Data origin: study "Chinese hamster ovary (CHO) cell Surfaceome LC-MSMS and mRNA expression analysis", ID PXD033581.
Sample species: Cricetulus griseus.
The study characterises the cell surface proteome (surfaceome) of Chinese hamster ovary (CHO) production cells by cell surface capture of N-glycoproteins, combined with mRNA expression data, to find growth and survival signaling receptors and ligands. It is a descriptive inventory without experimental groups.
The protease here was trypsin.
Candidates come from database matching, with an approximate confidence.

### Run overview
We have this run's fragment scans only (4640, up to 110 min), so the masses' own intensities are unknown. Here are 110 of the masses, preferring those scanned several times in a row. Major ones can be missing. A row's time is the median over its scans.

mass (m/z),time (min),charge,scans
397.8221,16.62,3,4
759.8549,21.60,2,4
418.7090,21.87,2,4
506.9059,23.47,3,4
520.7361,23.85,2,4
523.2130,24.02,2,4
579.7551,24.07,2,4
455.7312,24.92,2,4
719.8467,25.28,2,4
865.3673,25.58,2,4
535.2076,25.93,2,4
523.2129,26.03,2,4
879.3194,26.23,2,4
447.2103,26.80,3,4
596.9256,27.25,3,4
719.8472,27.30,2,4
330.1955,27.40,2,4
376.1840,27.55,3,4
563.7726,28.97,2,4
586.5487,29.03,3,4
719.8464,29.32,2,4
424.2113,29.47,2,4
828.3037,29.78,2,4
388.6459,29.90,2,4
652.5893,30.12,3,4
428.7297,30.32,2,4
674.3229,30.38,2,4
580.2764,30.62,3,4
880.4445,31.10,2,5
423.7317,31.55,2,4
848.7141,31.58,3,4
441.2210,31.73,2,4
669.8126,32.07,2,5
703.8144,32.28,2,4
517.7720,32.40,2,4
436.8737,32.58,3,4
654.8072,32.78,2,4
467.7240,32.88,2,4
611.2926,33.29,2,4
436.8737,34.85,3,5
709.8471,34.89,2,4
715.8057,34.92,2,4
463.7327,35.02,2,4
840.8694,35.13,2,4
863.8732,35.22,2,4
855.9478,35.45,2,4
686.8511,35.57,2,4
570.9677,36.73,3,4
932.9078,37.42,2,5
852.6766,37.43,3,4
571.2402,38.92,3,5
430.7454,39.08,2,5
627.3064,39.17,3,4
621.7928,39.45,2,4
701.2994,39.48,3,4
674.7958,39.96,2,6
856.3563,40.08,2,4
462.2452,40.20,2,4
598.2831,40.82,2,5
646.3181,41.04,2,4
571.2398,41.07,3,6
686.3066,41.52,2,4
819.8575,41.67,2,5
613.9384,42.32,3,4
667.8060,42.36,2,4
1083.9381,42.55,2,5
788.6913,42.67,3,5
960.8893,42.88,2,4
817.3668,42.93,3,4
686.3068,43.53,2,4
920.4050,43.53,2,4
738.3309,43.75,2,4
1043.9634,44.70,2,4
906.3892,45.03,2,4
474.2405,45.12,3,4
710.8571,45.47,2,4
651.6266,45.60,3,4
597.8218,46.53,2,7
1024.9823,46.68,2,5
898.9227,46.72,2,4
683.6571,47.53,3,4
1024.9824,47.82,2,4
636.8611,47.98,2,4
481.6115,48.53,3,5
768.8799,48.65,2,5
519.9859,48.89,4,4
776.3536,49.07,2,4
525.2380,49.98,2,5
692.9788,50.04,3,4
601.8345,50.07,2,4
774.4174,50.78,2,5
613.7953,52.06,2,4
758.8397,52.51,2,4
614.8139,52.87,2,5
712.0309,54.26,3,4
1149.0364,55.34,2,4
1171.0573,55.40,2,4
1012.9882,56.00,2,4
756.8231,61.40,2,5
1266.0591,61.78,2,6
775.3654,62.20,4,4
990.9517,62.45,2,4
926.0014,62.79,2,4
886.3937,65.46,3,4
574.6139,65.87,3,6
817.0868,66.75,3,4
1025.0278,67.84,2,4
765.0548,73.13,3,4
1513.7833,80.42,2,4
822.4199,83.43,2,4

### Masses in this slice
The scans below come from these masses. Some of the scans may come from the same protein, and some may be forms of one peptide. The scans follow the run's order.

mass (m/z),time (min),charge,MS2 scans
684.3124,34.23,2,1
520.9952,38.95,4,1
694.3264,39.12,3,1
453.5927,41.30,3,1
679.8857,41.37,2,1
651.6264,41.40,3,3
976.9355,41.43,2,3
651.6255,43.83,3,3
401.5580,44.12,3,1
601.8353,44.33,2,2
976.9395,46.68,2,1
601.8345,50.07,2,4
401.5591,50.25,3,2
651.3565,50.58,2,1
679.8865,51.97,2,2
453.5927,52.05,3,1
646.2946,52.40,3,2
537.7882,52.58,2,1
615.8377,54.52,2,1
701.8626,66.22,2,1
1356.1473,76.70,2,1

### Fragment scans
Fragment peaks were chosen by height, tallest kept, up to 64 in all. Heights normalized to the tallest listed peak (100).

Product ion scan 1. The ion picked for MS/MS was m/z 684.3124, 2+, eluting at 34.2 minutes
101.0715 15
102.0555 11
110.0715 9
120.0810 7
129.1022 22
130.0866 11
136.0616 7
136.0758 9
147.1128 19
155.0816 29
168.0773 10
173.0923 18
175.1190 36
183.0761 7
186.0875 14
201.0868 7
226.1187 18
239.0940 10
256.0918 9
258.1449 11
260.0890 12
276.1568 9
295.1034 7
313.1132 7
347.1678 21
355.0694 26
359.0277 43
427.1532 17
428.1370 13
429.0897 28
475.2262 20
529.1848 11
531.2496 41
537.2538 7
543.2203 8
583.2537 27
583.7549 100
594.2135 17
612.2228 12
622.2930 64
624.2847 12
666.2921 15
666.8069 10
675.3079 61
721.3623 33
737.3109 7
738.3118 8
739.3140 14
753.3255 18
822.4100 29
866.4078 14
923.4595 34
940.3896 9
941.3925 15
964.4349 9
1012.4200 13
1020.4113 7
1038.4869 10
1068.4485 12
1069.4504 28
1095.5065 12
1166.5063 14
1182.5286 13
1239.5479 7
Rank 1: QGSGN(+0.98)TTVFQGN(+0.98)R - 99%
Protein: ATP-binding cassette sub-family C member 5 (Abcc5, A0A9J7JGL1)
Identified fragments:
101.07	a1
120.08	imm F
168.08	b2-18
175.12	y1
186.09	b2
256.09	b3-17
260.09	int. SGN(+0.98)
313.11	b4-17
347.17	y3
427.15	b5-18
428.14	b5-17
475.23	y4
529.18	b6-17
583.25	y11-17^2
622.29	y5
675.31	precursor-18^2
721.36	y6
822.41	y7
923.46	y8
1038.49	y9
1095.51	y10
1182.53	y11

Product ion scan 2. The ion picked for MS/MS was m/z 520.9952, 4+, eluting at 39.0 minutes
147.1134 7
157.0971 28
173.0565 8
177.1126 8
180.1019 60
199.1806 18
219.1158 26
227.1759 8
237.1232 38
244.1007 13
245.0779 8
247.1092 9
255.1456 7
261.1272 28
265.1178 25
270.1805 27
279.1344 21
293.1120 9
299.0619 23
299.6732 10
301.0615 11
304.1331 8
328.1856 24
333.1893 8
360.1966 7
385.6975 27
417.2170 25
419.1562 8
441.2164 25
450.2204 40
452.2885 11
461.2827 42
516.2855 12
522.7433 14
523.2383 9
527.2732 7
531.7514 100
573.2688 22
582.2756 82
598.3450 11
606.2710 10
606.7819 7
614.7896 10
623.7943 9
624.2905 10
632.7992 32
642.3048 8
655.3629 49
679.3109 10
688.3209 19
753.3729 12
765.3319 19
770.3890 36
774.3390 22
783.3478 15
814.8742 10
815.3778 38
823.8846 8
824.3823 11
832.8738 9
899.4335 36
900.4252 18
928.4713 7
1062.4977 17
Rank 1: GVLM(+15.99)VGN(+0.98)ETTYEDGHGTRK - 95%
Protein: Choline transporter-like protein (Slc44a2, A0A9J7GVS2)
Identified fragments:
147.11	y1
157.10	b2
173.06	int. GN(+0.98)
219.12	int. M(+15.99)V-28
237.12	int. TY-28
245.08	int. N(+0.98)E
247.11	int. M(+15.99)V
261.13	int. LM(+15.99)
265.12	int. TY
270.18	b3
293.11	int. YE
299.67	y5^2
304.13	int. M(+15.99)VG
328.19	y6^2
360.20	int. VLM(+15.99)
385.70	y7^2
417.22	b4
419.16	int. M(+15.99)VGN(+0.98)
441.22	y8-18^2
450.22	y8^2
452.29	b5-64
461.28	y4
516.29	b5
522.74	y9-18^2
523.24	y9-17^2
531.75	y9^2
573.27	y10-18^2
582.28	y10^2
598.35	y5
623.79	y11-18^2
624.29	y11-17^2
632.80	y11^2
655.36	y6
753.37	b8-64
770.39	y7
774.34	y14-18^2
783.35	y14^2
832.87	y15^2
899.43	y8
1062.50	y9

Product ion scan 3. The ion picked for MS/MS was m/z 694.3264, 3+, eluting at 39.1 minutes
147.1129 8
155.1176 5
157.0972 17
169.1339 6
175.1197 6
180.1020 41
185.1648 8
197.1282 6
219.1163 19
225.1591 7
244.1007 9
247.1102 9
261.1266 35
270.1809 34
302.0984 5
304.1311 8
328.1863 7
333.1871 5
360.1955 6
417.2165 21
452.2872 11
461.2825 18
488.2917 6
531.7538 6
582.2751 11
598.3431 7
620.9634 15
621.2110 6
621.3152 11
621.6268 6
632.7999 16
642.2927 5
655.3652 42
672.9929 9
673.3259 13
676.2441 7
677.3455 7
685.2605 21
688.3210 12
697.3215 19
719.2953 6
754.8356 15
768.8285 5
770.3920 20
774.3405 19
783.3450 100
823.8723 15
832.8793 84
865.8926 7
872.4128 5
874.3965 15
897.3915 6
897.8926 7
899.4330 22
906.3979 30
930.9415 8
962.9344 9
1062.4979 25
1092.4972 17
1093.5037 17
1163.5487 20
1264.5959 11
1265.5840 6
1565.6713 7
Same neutral mass as scan 2, in a different charge state and at about the same time. Recurring here: scan 2's y7, y8, y9, y9^2, y10^2, y11^2, y14^2 and y15^2.
Rank 1: GVLM(+15.99)VGN(+0.98)ETTYEDGHGTRK - 99%
Protein: Choline transporter-like protein (Slc44a2, A0A9J7GVS2)
Identified fragments:
147.11	y1
157.10	b2
219.12	int. M(+15.99)V-28
247.11	int. M(+15.99)V
261.13	int. LM(+15.99)
270.18	b3
302.10	int. GN(+0.98)E
304.13	int. M(+15.99)VG
328.19	y6^2
360.20	int. VLM(+15.99)
417.22	b4
452.29	b5-64
461.28	y4
531.75	y9^2
582.28	y10^2
598.34	y5
632.80	y11^2
642.29	y17^3
655.37	y6
672.99	precursor-64^3
673.33	precursor-64^3 iso1
697.32	y12^2
754.84	y13^2
770.39	y7
774.34	y14-18^2
783.35	y14^2
823.87	y15-18^2
832.88	y15^2
874.40	y16-64^2
897.39	y16-18^2
897.89	y16-17^2
899.43	y8
906.40	y16^2
930.94	y17-64^2
962.93	y17^2
1062.50	y9
1163.55	y10
1264.60	y11
1565.67	y14

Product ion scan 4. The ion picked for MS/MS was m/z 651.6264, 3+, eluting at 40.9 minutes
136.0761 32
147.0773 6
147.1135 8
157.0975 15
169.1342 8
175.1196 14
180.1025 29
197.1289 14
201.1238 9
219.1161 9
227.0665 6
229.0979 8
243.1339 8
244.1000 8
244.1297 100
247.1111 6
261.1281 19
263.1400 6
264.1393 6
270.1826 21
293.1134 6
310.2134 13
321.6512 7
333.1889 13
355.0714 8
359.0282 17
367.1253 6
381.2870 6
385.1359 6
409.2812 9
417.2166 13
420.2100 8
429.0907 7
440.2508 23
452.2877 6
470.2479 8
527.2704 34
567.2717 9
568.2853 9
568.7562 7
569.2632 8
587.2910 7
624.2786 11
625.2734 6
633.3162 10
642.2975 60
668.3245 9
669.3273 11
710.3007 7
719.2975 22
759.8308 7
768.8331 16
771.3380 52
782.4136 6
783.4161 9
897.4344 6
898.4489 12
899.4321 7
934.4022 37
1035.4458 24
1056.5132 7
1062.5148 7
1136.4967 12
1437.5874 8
Relative to scan 2, the neutral mass is about 128.09 Da lighter. Recurring here: that scan's b2, b3 and b4. Shifted by that mass, divided by the ion's charge: that scan's y4 to 333.19 (y3 here), y5 to 470.25 (y4 here), y6 to 527.27 (y5 here), y6^2 to 264.14 (y5^2 here), y7 to 642.30 (y6 here).
Rank 1: GVLM(+15.99)VGN(+0.98)ETTYEDGHGTR - 95%
Protein: Choline transporter-like protein (Slc44a2, A0A9J7GVS2)
Identified fragments:
136.08	imm Y
157.10	b2
175.12	y1
219.12	int. M(+15.99)V-28
247.11	int. M(+15.99)V
261.13	int. LM(+15.99)
264.14	y5^2
270.18	b3
293.11	int. YE
321.65	y6^2
333.19	y3
417.22	b4
452.29	b5-64
470.25	y4
527.27	y5
568.76	y10^2
569.26	y10^2 iso1
624.28	y6-18
625.27	y6-17
642.30	y6
710.30	y13-18^2
719.30	y13^2
759.83	y14-18^2
768.83	y14^2
771.34	y7
934.40	y8
1035.45	y9
1136.50	y10
1437.59	y13

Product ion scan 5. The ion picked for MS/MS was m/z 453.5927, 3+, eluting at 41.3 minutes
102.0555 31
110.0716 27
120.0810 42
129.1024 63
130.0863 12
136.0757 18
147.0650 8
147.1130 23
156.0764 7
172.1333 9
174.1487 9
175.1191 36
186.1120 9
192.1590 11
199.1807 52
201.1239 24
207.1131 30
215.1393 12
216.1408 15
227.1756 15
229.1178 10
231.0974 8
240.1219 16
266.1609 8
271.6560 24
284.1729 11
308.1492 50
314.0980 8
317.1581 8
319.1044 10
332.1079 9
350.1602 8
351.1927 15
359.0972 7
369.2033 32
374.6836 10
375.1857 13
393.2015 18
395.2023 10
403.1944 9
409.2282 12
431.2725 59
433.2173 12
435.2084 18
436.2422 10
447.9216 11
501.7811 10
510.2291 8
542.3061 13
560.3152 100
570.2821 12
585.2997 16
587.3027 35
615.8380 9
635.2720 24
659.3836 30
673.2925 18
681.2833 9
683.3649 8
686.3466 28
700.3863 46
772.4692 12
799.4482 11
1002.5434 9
Rank 1: KN(+0.98)ITELVEGAKR - 98%
Protein: Choline transporter-like protein (Slc44a2, A0A9J7GVS2)
Identified fragments:
102.06	imm E
175.12	y1
216.14	y4^2
271.66	y5-18^2
431.27	y4
447.92	precursor-17^3
501.78	y9^2
542.31	y5-18
560.32	y5
570.28	b5-17
587.30	b5
615.84	y11^2
659.38	y6
683.36	b6-17
700.39	b6
772.47	y7
799.45	b7

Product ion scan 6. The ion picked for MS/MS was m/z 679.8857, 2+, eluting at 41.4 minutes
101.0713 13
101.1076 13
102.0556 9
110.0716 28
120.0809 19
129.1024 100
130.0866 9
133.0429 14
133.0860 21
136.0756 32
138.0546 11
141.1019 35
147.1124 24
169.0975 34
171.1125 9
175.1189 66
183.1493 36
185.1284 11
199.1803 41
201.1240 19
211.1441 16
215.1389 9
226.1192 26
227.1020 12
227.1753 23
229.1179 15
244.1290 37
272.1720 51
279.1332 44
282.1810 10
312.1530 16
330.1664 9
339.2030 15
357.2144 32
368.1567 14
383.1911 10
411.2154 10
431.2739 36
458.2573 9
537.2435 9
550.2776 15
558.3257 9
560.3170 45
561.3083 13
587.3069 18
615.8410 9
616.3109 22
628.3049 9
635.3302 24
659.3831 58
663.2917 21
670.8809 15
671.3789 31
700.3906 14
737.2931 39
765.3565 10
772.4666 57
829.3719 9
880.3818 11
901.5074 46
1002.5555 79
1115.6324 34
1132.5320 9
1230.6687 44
The same neutral mass as scan 5, in a different charge state and at about the same time. The peaks in common include that scan's b5, b6, y1, y4, y5, y6, y7 and y11^2.
Rank 1: KN(+0.98)ITELVEGAKR - 99%
Protein: Choline transporter-like protein (Slc44a2, A0A9J7GVS2)
Identified fragments:
101.11	a1
102.06	imm E
175.12	y1
201.12	int. N(+0.98)I-28
215.14	int. IT
226.12	b2-18
227.10	b2-17
229.12	int. N(+0.98)I
244.13	b2
312.15	int. N(+0.98)IT-18
330.17	int. N(+0.98)IT
339.20	b3-18
357.21	b3
431.27	y4
458.26	b4
558.33	y10^2
560.32	y5
587.31	b5
615.84	y11^2
659.38	y6
670.88	precursor-18^2
671.38	precursor-17^2
700.39	b6
772.47	y7
901.51	y8
1002.56	y9
1115.63	y10
1230.67	y11

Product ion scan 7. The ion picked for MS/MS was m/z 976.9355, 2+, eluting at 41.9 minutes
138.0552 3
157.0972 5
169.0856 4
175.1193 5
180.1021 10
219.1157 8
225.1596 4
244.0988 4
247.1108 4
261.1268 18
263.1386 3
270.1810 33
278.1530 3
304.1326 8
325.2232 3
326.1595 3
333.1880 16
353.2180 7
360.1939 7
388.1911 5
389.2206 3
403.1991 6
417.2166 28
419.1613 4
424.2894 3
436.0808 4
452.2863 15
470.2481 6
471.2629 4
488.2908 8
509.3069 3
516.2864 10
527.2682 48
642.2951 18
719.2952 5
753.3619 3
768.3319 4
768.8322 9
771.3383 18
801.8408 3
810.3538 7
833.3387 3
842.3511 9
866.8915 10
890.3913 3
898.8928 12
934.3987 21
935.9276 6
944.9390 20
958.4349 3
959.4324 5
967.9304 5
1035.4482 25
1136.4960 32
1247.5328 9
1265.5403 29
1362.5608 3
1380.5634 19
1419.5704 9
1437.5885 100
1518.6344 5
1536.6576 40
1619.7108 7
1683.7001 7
Same neutral mass as scan 4, at another charge. Shared peaks include scan 4's y6, y7, y8, y9, y10, y13, y13^2 and y14^2.
Rank 1: GVLM(+15.99)VGN(+0.98)ETTYEDGHGTR - 99%
Protein: Choline transporter-like protein (Slc44a2, A0A9J7GVS2)
Identified fragments:
157.10	b2
175.12	y1
219.12	int. M(+15.99)V-28
247.11	int. M(+15.99)V
261.13	int. LM(+15.99)
270.18	b3
304.13	int. M(+15.99)VG
333.19	y3
353.22	b4-64
360.19	int. VLM(+15.99)
389.22	a4
417.22	b4
419.16	int. M(+15.99)VGN(+0.98)
452.29	b5-64
470.25	y4
488.29	a5
509.31	b6-64
516.29	b5
527.27	y5
642.30	y6
719.30	y13^2
768.83	y14^2
771.34	y7
801.84	b15-18^2
810.35	y15-64^2
833.34	y15-18^2
842.35	y15^2
866.89	y16-64^2
898.89	y16^2
934.40	y8
944.94	precursor-64^2
967.93	precursor-18^2
1035.45	y9
1136.50	y10
1247.53	y11-18
1265.54	y11
1362.56	y12-18
1380.56	y12
1419.57	y13-18
1437.59	y13
1518.63	y14-18
1536.66	y14
1683.70	y15

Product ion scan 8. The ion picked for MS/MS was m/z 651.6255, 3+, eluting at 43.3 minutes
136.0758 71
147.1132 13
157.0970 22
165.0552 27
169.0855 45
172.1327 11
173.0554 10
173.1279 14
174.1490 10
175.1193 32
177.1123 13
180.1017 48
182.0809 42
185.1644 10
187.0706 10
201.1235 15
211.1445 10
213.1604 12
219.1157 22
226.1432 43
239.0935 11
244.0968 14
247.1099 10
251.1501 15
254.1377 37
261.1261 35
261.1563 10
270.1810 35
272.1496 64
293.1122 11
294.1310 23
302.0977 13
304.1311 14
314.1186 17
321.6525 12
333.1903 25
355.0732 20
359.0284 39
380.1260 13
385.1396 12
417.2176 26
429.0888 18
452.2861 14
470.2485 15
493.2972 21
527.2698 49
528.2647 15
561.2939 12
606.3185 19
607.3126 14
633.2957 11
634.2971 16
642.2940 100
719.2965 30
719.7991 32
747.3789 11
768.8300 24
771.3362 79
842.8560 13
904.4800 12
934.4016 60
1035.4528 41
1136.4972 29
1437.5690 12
The same neutral mass as scan 7, in a different charge state. Shared peaks include that scan's y6, y7, y8, y9, y10, y13, y13^2 and y14^2.
Rank 1: GVLM(+15.99)VGN(+0.98)ETTYEDGHGTR - 95%
Protein: Choline transporter-like protein (Slc44a2, A0A9J7GVS2)
Identified fragments:
136.08	imm Y
157.10	b2
173.06	int. GN(+0.98)
175.12	y1
185.16	int. VL-28
213.16	int. VL
219.12	int. M(+15.99)V-28
247.11	int. M(+15.99)V
261.13	int. LM(+15.99)
270.18	b3
293.11	int. YE
302.10	int. GN(+0.98)E
304.13	int. M(+15.99)VG
321.65	y6^2
333.19	y3
417.22	b4
452.29	b5-64
470.25	y4
527.27	y5
642.29	y6
719.30	y13^2
719.80	y13^2 iso1
768.83	y14^2
771.34	y7
934.40	y8
1035.45	y9
1136.50	y10
1437.57	y13

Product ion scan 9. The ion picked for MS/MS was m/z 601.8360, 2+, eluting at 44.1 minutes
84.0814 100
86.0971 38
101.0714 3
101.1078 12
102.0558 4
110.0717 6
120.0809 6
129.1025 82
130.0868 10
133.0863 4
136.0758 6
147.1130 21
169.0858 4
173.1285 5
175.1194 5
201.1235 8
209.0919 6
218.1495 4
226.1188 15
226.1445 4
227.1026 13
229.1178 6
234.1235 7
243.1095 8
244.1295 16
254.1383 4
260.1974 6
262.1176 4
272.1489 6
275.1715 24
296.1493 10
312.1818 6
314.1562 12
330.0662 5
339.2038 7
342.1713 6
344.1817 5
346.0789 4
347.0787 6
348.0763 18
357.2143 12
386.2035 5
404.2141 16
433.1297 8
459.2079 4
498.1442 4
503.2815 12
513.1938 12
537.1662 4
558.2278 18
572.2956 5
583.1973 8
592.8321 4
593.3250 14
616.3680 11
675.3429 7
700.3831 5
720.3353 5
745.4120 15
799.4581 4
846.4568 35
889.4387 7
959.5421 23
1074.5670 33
Relative to scan 5, the neutral mass is about 156.10 Da lighter. Recurring here: that scan's b6 and b7. Shifted by that mass: scan 5's y4 to 275.17 (y3 here), y5 to 404.21 (y4 here), y6 to 503.28 (y5 here), y7 to 616.37 (y6 here).
Rank 1: KN(+0.98)ITELVEGAK - 99%
Protein: Choline transporter-like protein (Slc44a2, A0A9J7GVS2)
Identified fragments:
84.08	imm K-17
86.10	imm L/I
101.11	a1
102.06	imm E
129.10	y1-18
130.09	y1-17
147.11	y1
201.12	y2-17
218.15	y2
226.12	b2-18
227.10	b2-17
229.12	int. N(+0.98)I
244.13	b2
275.17	y3
339.20	b3-18
344.18	int. ITE
357.21	b3
386.20	y4-18
404.21	y4
459.21	int. N(+0.98)ITE
503.28	y5
592.83	precursor-18^2
593.33	precursor-17^2
616.37	y6
700.38	b6
745.41	y7
799.46	b7
846.46	y8
959.54	y9
1074.57	y10

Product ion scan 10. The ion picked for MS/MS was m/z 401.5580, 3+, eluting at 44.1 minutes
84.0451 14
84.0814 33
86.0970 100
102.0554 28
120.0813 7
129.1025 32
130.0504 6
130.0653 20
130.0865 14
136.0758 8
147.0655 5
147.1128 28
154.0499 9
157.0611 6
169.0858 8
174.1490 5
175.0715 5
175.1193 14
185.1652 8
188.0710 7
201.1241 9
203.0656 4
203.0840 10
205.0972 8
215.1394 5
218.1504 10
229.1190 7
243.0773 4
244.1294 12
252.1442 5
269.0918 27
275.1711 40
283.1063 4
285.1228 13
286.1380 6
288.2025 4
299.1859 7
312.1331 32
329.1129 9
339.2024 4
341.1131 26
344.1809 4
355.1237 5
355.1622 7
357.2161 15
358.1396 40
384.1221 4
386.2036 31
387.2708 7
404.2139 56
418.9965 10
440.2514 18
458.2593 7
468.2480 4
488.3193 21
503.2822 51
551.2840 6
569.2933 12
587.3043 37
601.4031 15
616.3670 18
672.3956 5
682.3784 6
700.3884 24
The same neutral mass as scan 9, at another charge and at about the same time. Shared peaks include scan 9's b3, b6, y1, y2, y3, y4, y5 and y6.
Rank 1: KN(+0.98)ITELVEGAK - 99%
Protein: Choline transporter-like protein (Slc44a2, A0A9J7GVS2)
Identified fragments:
84.05	imm E-18
84.08	imm K-17
86.10	imm L/I
102.06	imm E
129.10	y1-18
130.09	y1-17
147.11	y1
201.12	y2-17
215.14	int. IT
218.15	y2
229.12	int. N(+0.98)I
244.13	b2
252.14	y5^2
275.17	y3
286.14	int. VEG
339.20	b3-18
344.18	int. ITE
357.22	b3
386.20	y4-18
404.21	y4
440.25	b4-18
458.26	b4
503.28	y5
569.29	b5-18
587.30	b5
616.37	y6
672.40	a6
682.38	b6-18
700.39	b6

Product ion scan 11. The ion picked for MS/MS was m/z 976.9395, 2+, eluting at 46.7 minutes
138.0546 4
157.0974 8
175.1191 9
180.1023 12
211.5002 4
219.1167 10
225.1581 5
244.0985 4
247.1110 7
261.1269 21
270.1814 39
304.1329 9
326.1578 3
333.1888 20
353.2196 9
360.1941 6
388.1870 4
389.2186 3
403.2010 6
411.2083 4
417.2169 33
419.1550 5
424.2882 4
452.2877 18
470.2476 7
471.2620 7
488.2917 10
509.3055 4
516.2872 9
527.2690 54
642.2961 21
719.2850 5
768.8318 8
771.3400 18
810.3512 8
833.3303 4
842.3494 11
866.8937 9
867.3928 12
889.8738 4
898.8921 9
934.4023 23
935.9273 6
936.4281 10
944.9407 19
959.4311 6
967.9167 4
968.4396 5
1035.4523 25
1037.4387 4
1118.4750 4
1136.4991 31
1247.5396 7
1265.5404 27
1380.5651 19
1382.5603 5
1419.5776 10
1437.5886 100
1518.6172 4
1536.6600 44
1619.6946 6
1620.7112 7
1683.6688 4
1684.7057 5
The same neutral mass as scan 4, at another charge, but 6 min later. The peaks in common include scan 4's y5, y6, y7, y8, y9, y10, y13 and y14^2.
Rank 1: GVLM(+15.99)VGN(+0.98)ETTYEDGHGTR - 99%
Protein: Choline transporter-like protein (Slc44a2, A0A9J7GVS2)
Identified fragments:
157.10	b2
175.12	y1
219.12	int. M(+15.99)V-28
247.11	int. M(+15.99)V
261.13	int. LM(+15.99)
270.18	b3
304.13	int. M(+15.99)VG
333.19	y3
353.22	b4-64
360.19	int. VLM(+15.99)
417.22	b4
452.29	b5-64
470.25	y4
488.29	a5
509.31	b6-64
516.29	b5
527.27	y5
642.30	y6
768.83	y14^2
771.34	y7
810.35	y15-64^2
842.35	y15^2
866.89	y16-64^2
867.39	y16-64^2 iso1
889.87	b17^2
898.89	y16^2
934.40	y8
944.94	precursor-64^2
1035.45	y9
1136.50	y10
1247.54	y11-18
1265.54	y11
1380.57	y12
1419.58	y13-18
1437.59	y13
1536.66	y14
1619.69	y15-64
1620.71	y15-64 iso1

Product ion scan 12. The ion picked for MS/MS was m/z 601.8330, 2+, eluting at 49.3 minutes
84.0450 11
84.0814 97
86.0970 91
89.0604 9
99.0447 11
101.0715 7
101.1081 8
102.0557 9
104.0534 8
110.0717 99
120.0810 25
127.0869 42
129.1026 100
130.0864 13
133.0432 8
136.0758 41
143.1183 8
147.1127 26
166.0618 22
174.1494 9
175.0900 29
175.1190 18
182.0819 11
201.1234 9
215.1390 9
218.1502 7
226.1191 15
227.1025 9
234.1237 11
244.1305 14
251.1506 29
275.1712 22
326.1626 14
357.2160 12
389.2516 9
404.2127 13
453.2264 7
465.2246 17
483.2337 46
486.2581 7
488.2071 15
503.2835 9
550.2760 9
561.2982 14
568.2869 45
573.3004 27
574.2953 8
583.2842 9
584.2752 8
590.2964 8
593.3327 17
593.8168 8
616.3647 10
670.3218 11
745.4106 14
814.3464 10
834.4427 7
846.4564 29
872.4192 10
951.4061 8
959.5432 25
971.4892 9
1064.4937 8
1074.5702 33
Same neutral mass as scan 10, at another charge, but 5 min later. The peaks in common include scan 10's b2, b3, y1, y2, y3, y4, y5 and y6.
Rank 1: KN(+0.98)ITELVEGAK - 99%
Protein: Choline transporter-like protein (Slc44a2, A0A9J7GVS2)
Identified fragments:
84.05	imm E-18
84.08	imm K-17
86.10	imm L/I
101.11	a1
102.06	imm E
129.10	y1-18
130.09	y1-17
147.11	y1
201.12	y2-17
218.15	y2
226.12	b2-18
227.10	b2-17
244.13	b2
275.17	y3
357.22	b3
404.21	y4
486.26	y5-17
503.28	y5
616.36	y6
745.41	y7
846.46	y8
959.54	y9
1074.57	y10

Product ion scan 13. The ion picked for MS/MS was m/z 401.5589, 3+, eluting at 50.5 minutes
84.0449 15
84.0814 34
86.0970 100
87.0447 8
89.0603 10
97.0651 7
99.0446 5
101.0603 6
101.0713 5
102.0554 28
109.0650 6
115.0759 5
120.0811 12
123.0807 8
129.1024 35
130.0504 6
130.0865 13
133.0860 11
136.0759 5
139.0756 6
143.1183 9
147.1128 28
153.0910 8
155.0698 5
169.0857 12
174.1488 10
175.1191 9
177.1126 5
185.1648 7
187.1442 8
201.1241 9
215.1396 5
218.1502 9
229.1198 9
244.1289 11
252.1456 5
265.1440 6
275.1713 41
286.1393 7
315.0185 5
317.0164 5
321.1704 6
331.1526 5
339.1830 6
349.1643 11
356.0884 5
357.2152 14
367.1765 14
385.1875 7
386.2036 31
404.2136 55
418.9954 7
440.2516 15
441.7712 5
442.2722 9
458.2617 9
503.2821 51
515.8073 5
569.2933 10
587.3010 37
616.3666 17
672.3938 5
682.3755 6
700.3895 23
Same neutral mass as scan 9, in a different charge state, but 6 min later. The peaks in common include that scan's b3, b6, y1, y2, y3, y4, y5 and y6.
Rank 1: KN(+0.98)ITELVEGAK - 99%
Protein: Choline transporter-like protein (Slc44a2, A0A9J7GVS2)
Identified fragments:
84.04	imm E-18
84.08	imm K-17
86.10	imm L/I
102.06	imm E
129.10	y1-18
130.09	y1-17
147.11	y1
187.14	int. IT-28
201.12	y2-17
215.14	int. IT
218.15	y2
229.12	int. N(+0.98)I
244.13	b2
252.15	y5^2
275.17	y3
286.14	int. VEG
357.22	b3
386.20	y4-18
404.21	y4
440.25	b4-18
458.26	b4
503.28	y5
569.29	b5-18
587.30	b5
616.37	y6
672.39	a6
682.38	b6-18
700.39	b6

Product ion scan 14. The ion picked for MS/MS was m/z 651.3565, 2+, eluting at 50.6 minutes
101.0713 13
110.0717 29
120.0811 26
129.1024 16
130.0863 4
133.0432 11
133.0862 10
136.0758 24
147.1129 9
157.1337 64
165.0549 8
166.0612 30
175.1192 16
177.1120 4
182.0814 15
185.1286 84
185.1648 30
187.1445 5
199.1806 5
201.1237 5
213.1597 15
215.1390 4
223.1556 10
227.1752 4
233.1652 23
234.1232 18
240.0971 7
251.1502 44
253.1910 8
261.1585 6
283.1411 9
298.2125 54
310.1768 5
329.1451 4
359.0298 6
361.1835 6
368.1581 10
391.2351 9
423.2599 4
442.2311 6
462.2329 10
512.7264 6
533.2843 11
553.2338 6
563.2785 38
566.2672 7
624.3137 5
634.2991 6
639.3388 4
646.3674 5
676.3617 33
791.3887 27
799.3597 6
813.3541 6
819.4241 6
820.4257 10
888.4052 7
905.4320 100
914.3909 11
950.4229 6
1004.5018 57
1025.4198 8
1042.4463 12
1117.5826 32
Rank 1: AILVNN(+0.98)ITTGER - 98%
Protein: Golgi membrane protein 1 (LOC100772389, A0A8C2MS86)
Identified fragments:
157.13	a2
175.12	y1
185.13	b2
185.16	int. LV-28
187.14	int. IT-28
199.18	int. IL-28
213.16	int. LV
215.14	int. IT
227.18	int. IL
298.21	b3
329.15	int. VNN(+0.98)
361.18	y3
442.23	int. LVNN(+0.98)
462.23	y4
563.28	y5
676.36	y6
791.39	y7
888.41	y8-17
905.43	y8
1004.50	y9
1117.58	y10

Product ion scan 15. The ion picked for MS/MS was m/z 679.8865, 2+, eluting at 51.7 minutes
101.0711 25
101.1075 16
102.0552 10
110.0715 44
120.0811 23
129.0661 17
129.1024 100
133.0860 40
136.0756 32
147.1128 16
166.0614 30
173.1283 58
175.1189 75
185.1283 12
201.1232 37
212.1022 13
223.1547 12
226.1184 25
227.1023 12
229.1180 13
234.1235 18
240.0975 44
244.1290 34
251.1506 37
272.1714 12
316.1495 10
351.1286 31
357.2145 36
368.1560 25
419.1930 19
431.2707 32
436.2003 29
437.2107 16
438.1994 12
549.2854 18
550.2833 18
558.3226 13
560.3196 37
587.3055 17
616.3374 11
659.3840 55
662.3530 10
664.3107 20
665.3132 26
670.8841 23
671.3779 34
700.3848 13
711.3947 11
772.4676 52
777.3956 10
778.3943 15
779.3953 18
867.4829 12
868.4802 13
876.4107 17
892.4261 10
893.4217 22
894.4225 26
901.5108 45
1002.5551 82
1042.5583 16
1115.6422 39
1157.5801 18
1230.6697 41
Same precursor as scan 6, but 10 min later. The peaks in common include that scan's y5, y6, y7, y8, y9, y10, y10^2 and y11.
Rank 1: KN(+0.98)ITELVEGAKR - 99%
Protein: Choline transporter-like protein (Slc44a2, A0A9J7GVS2)
Identified fragments:
101.11	a1
102.06	imm E
175.12	y1
226.12	b2-18
227.10	b2-17
244.13	b2
357.21	b3
431.27	y4
558.32	y10^2
560.32	y5
587.31	b5
659.38	y6
670.88	precursor-18^2
671.38	precursor-17^2
700.38	b6
772.47	y7
901.51	y8
1002.56	y9
1115.64	y10
1230.67	y11

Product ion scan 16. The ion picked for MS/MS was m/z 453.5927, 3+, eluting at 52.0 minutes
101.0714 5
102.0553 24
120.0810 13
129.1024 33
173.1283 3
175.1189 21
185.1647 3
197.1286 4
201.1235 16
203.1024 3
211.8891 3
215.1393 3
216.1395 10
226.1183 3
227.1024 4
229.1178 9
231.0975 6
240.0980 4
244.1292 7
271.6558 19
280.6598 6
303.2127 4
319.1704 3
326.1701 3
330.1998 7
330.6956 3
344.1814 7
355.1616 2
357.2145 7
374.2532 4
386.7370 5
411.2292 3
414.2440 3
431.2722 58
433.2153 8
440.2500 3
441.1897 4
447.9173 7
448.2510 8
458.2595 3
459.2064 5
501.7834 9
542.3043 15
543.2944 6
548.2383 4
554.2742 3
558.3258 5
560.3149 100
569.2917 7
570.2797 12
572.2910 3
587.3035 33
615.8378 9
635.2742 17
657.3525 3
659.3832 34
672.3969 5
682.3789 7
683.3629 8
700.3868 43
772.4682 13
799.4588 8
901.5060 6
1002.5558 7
The same precursor as scan 5, but 11 min later. Recurring here: scan 5's y1, y4, y4^2, y5, y6, y7, y9^2 and y11^2.
Rank 1: KN(+0.98)ITELVEGAKR - 99%
Protein: Choline transporter-like protein (Slc44a2, A0A9J7GVS2)
Identified fragments:
102.06	imm E
175.12	y1
197.13	int. IT-18
201.12	int. N(+0.98)I-28
203.10	int. TE-28
215.14	int. IT
216.14	y4^2
226.12	b2-18
227.10	b2-17
229.12	int. N(+0.98)I
231.10	int. TE
244.13	b2
271.66	y5-18^2
280.66	y5^2
303.21	y2
326.17	int. ITE-18
344.18	int. ITE
357.21	b3
374.25	y3
386.74	y7^2
414.24	y4-17
431.27	y4
440.25	b4-18
447.92	precursor-17^3
448.25	precursor-17^3 iso1
458.26	b4
459.21	int. N(+0.98)ITE
501.78	y9^2
542.30	y5-18
558.33	y10^2
560.31	y5
569.29	b5-18
570.28	b5-17
587.30	b5
615.84	y11^2
659.38	y6
672.40	a6
682.38	b6-18
683.36	b6-17
700.39	b6
772.47	y7
799.46	b7
901.51	y8
1002.56	y9

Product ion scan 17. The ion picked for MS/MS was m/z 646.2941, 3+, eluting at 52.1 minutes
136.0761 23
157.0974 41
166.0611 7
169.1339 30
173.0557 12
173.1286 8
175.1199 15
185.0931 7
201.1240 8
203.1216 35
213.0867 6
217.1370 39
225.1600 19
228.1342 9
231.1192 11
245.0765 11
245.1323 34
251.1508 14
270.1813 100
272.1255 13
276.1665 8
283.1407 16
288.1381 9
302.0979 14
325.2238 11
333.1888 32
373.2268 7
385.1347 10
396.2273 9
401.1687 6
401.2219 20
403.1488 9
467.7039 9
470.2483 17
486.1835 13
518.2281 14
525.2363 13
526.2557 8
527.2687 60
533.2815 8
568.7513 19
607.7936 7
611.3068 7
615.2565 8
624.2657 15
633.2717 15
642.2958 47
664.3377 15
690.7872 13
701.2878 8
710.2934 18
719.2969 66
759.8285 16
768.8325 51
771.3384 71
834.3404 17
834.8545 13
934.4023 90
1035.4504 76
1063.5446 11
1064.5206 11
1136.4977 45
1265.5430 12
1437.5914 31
Compared with scan 8, this peptide measures about 15.99 Da lighter. The peaks in common include scan 8's y6, y7, y8, y9, y10, y13, y13^2 and y14^2. Shifted by that mass: scan 8's b4 to 401.22.
Rank 1: GVLMVGN(+0.98)ETTYEDGHGTR - 99%
Protein: Choline transporter-like protein (Slc44a2, A0A9J7GVS2)
Identified fragments:
136.08	imm Y
157.10	b2
173.06	int. GN(+0.98)
175.12	y1
217.14	int. LM-28
245.08	int. N(+0.98)E
245.13	int. LM
270.18	b3
272.13	int. VGN(+0.98)
276.17	y2
288.14	int. MVG
302.10	int. GN(+0.98)E
333.19	y3
373.23	a4
401.17	int. VGN(+0.98)E
401.22	b4
403.15	int. GN(+0.98)ET
467.70	y8^2
470.25	y4
518.23	y9^2
527.27	y5
568.75	y10^2
624.27	y11-18^2
633.27	y11^2
642.30	y6
690.79	y12^2
710.29	y13-18^2
719.30	y13^2
759.83	y14-18^2
768.83	y14^2
771.34	y7
934.40	y8
1035.45	y9
1136.50	y10
1265.54	y11
1437.59	y13

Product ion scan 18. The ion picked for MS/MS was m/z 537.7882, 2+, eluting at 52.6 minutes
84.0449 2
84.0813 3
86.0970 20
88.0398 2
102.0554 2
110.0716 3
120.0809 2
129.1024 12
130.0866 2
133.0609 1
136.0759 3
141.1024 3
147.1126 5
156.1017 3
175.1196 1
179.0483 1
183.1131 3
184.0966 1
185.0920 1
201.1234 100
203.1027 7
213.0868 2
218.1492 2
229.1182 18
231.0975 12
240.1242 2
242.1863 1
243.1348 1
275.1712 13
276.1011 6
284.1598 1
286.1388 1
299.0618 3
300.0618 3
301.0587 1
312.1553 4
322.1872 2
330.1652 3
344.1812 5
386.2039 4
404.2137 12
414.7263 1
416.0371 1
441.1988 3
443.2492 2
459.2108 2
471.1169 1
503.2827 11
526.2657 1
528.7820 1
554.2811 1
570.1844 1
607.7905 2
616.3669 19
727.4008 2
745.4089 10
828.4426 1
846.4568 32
Against scan 12, this peptide measures about 128.09 Da lighter. The peaks in common include scan 12's y1, y2, y3, y4, y5, y6, y7 and y8.
Rank 1: N(+0.98)ITELVEGAK - 98%
Protein: Choline transporter-like protein (Slc44a2, A0A9J7GVS2)
Identified fragments:
84.04	imm E-18
84.08	imm K-17
86.10	imm L/I
88.04	a1
102.06	imm E
129.10	y1-18
130.09	y1-17
147.11	y1
201.12	a2
203.10	int. TE-28
213.09	int. TE-18
218.15	y2
229.12	b2
231.10	int. TE
243.13	int. EL
275.17	y3
286.14	int. VEG
312.16	b3-18
330.17	b3
344.18	int. ITE
386.20	y4-18
404.21	y4
414.73	y8-18^2
441.20	b4-18
443.25	int. TELV
459.21	b4
503.28	y5
528.78	precursor-18^2
554.28	b5-18
616.37	y6
727.40	y7-18
745.41	y7
828.44	y8-18
846.46	y8

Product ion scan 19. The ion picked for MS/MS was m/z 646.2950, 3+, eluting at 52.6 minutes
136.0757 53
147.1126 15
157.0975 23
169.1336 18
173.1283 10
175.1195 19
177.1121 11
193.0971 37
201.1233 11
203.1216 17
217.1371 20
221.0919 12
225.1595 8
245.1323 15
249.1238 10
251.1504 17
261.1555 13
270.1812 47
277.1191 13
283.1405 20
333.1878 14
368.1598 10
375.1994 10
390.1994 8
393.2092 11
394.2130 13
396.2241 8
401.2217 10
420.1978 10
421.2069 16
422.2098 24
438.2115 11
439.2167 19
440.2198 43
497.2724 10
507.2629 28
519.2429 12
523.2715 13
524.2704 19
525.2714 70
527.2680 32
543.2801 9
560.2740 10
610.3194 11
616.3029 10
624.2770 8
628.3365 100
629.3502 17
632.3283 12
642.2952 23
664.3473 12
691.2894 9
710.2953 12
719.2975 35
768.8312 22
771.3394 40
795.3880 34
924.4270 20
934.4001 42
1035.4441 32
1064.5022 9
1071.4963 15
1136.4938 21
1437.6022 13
Same precursor as scan 17. Shared peaks include that scan's y5, y6, y7, y8, y9, y10, y13^2 and y14^2.
Rank 1: GVLMVGN(+0.98)ETTYEDGHGTR - 95%
Protein: Choline transporter-like protein (Slc44a2, A0A9J7GVS2)
Identified fragments:
136.08	imm Y
157.10	b2
175.12	y1
270.18	b3
333.19	y3
401.22	b4
527.27	y5
642.30	y6
710.30	y13-18^2
719.30	y13^2
768.83	y14^2
771.34	y7
934.40	y8
1035.44	y9
1136.49	y10

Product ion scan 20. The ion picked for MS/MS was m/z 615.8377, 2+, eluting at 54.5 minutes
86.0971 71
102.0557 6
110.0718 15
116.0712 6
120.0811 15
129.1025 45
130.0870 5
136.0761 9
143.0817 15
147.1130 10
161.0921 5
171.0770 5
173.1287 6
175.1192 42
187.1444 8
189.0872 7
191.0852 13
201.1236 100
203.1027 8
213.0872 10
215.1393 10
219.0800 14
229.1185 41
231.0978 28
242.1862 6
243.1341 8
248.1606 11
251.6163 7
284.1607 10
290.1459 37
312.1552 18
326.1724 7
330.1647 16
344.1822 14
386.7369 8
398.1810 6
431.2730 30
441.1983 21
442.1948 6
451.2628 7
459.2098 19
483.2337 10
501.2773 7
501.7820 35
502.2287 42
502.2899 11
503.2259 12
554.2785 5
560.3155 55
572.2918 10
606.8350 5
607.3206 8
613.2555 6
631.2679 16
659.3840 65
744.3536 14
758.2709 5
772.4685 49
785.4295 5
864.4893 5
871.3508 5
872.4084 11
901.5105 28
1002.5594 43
Compared with scan 5, the neutral mass is about 128.10 Da lighter. The peaks in common include scan 5's y1, y4, y5, y6, y7 and y9^2. Moved by the same mass: that scan's b5 to 459.21 (b4 here), b6 to 572.29 (b5 here).
Rank 1: N(+0.98)ITELVEGAKR - 98%
Protein: Choline transporter-like protein (Slc44a2, A0A9J7GVS2)
Identified fragments:
86.10	imm L/I
102.06	imm E
175.12	y1
187.14	int. IT-28
201.12	a2
203.10	int. TE-28
213.09	int. TE-18
215.14	int. IT
229.12	b2
231.10	int. TE
243.13	int. EL
312.16	b3-18
326.17	int. ITE-18
330.16	b3
344.18	int. ITE
386.74	y7^2
431.27	y4
441.20	b4-18
451.26	y8^2
459.21	b4
501.78	y9^2
554.28	b5-18
560.32	y5
572.29	b5
606.84	precursor-18^2
607.32	precursor-17^2
659.38	y6
772.47	y7
901.51	y8
1002.56	y9

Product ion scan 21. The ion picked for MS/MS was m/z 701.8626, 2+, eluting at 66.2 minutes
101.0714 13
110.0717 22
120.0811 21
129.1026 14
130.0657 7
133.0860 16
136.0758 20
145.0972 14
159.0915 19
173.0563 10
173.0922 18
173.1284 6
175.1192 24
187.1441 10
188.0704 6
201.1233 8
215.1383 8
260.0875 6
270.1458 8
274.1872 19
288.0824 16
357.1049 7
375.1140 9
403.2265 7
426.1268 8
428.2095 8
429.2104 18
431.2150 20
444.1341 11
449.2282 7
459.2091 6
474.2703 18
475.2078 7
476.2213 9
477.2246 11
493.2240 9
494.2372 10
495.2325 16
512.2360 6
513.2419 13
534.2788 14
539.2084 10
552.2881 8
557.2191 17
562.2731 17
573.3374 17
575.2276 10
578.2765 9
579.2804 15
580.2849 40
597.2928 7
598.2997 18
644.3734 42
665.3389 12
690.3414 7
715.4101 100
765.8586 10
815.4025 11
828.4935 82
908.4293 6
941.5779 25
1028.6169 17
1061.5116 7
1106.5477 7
Rank 1: DGN(+0.98)SSLIAAVAEVR - 99%
Protein: Delta-like protein (Jag1, A0A8C2N589)
Identified fragments:
173.06	b2
173.13	int. SL-28
175.12	y1
201.12	int. SL
260.09	a3
274.19	y2
288.08	b3
357.10	b4-18
375.11	b4
403.23	y3
444.13	b5-18
474.27	y4
557.22	b6-18
573.34	y5
575.23	b6
644.37	y6
715.41	y7
828.49	y8
941.58	y9
1028.62	y10

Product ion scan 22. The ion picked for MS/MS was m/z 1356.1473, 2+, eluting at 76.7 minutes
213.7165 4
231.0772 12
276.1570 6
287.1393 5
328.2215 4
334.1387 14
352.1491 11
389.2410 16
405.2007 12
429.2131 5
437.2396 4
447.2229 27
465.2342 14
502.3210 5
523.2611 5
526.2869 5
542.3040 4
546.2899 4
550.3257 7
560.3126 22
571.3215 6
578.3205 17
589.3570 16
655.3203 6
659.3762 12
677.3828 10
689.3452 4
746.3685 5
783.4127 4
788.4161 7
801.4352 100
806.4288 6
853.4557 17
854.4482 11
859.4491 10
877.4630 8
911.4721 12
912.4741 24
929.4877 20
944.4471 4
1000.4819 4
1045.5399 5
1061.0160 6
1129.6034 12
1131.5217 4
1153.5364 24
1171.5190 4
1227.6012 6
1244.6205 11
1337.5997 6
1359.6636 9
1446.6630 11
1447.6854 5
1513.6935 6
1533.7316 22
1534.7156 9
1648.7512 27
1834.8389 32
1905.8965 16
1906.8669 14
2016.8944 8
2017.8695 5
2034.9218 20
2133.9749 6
Rank 1: SYTLLVEAWDSSN(+0.98)DTVQPDSIIEK - 98%
Protein: Delta-like protein (Jag1, A0A8C2N589)
Identified fragments:
276.16	y2
328.22	int. TLL
334.14	b3-18
352.15	b3
389.24	y3
437.24	a4
447.22	b4-18
465.23	b4
502.32	y4
526.29	int. PDSII
550.33	a5
560.31	b5-18
578.32	b5
589.36	y5
659.38	b6-18
677.38	b6
783.41	y7-18
788.42	b7-18
801.44	y7
806.43	b7
859.45	b8-18
877.46	b8
911.47	y8-18
912.47	y8-17
929.49	y8
944.45	y17-18^2
1045.54	b9-18
1129.60	y10
1227.60	y11-17
1244.62	y11
1359.66	y12
1533.73	y14
1648.75	y15
1834.84	y16
1905.90	y17
2016.89	y18-18
2017.87	y18-17
2034.92	y18
2133.97	y19

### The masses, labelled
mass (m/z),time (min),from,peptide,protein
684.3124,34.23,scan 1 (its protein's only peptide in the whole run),QGSGN(+0.98)TTVFQGN(+0.98)R,Abcc5 (rests on one peptide)
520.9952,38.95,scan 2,GVLM(+15.99)VGN(+0.98)ETTYEDGHGTRK,Slc44a2
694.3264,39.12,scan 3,GVLM(+15.99)VGN(+0.98)ETTYEDGHGTRK,Slc44a2
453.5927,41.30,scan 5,KN(+0.98)ITELVEGAKR,Slc44a2
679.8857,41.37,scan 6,KN(+0.98)ITELVEGAKR,Slc44a2
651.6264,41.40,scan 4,GVLM(+15.99)VGN(+0.98)ETTYEDGHGTR,Slc44a2
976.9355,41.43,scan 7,GVLM(+15.99)VGN(+0.98)ETTYEDGHGTR,Slc44a2
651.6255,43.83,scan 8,GVLM(+15.99)VGN(+0.98)ETTYEDGHGTR,Slc44a2
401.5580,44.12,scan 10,KN(+0.98)ITELVEGAK,Slc44a2
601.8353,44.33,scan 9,KN(+0.98)ITELVEGAK,Slc44a2
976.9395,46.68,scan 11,GVLM(+15.99)VGN(+0.98)ETTYEDGHGTR,Slc44a2
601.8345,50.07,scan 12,KN(+0.98)ITELVEGAK,Slc44a2
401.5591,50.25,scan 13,KN(+0.98)ITELVEGAK,Slc44a2
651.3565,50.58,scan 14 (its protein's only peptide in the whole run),AILVNN(+0.98)ITTGER,Golgi membrane protein 1 (A0A8C2MS86) (rests on one peptide)
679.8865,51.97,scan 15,KN(+0.98)ITELVEGAKR,Slc44a2
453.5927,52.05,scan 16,KN(+0.98)ITELVEGAKR,Slc44a2
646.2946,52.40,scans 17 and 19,GVLMVGN(+0.98)ETTYEDGHGTR,Slc44a2
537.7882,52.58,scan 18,N(+0.98)ITELVEGAK,Slc44a2
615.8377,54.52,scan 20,N(+0.98)ITELVEGAKR,Slc44a2
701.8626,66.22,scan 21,DGN(+0.98)SSLIAAVAEVR,Jag1
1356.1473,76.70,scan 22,SYTLLVEAWDSSN(+0.98)DTVQPDSIIEK,Jag1

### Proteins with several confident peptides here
- Scans 2, 3, 4, 5, 6, 7, 8, 9, 10, 11, 12, 13, 15, 16, 17, 18, 19 and 20: 6 peptides of Choline transporter-like protein (Slc44a2, A0A9J7GVS2). These scans cover residues 204-233 of its 733 residues.
- Scans 21 and 22: 2 peptides of Delta-like protein (Jag1, A0A8C2N589). These scans cover residues 131-154 and 1043-1056 of its 1218 residues.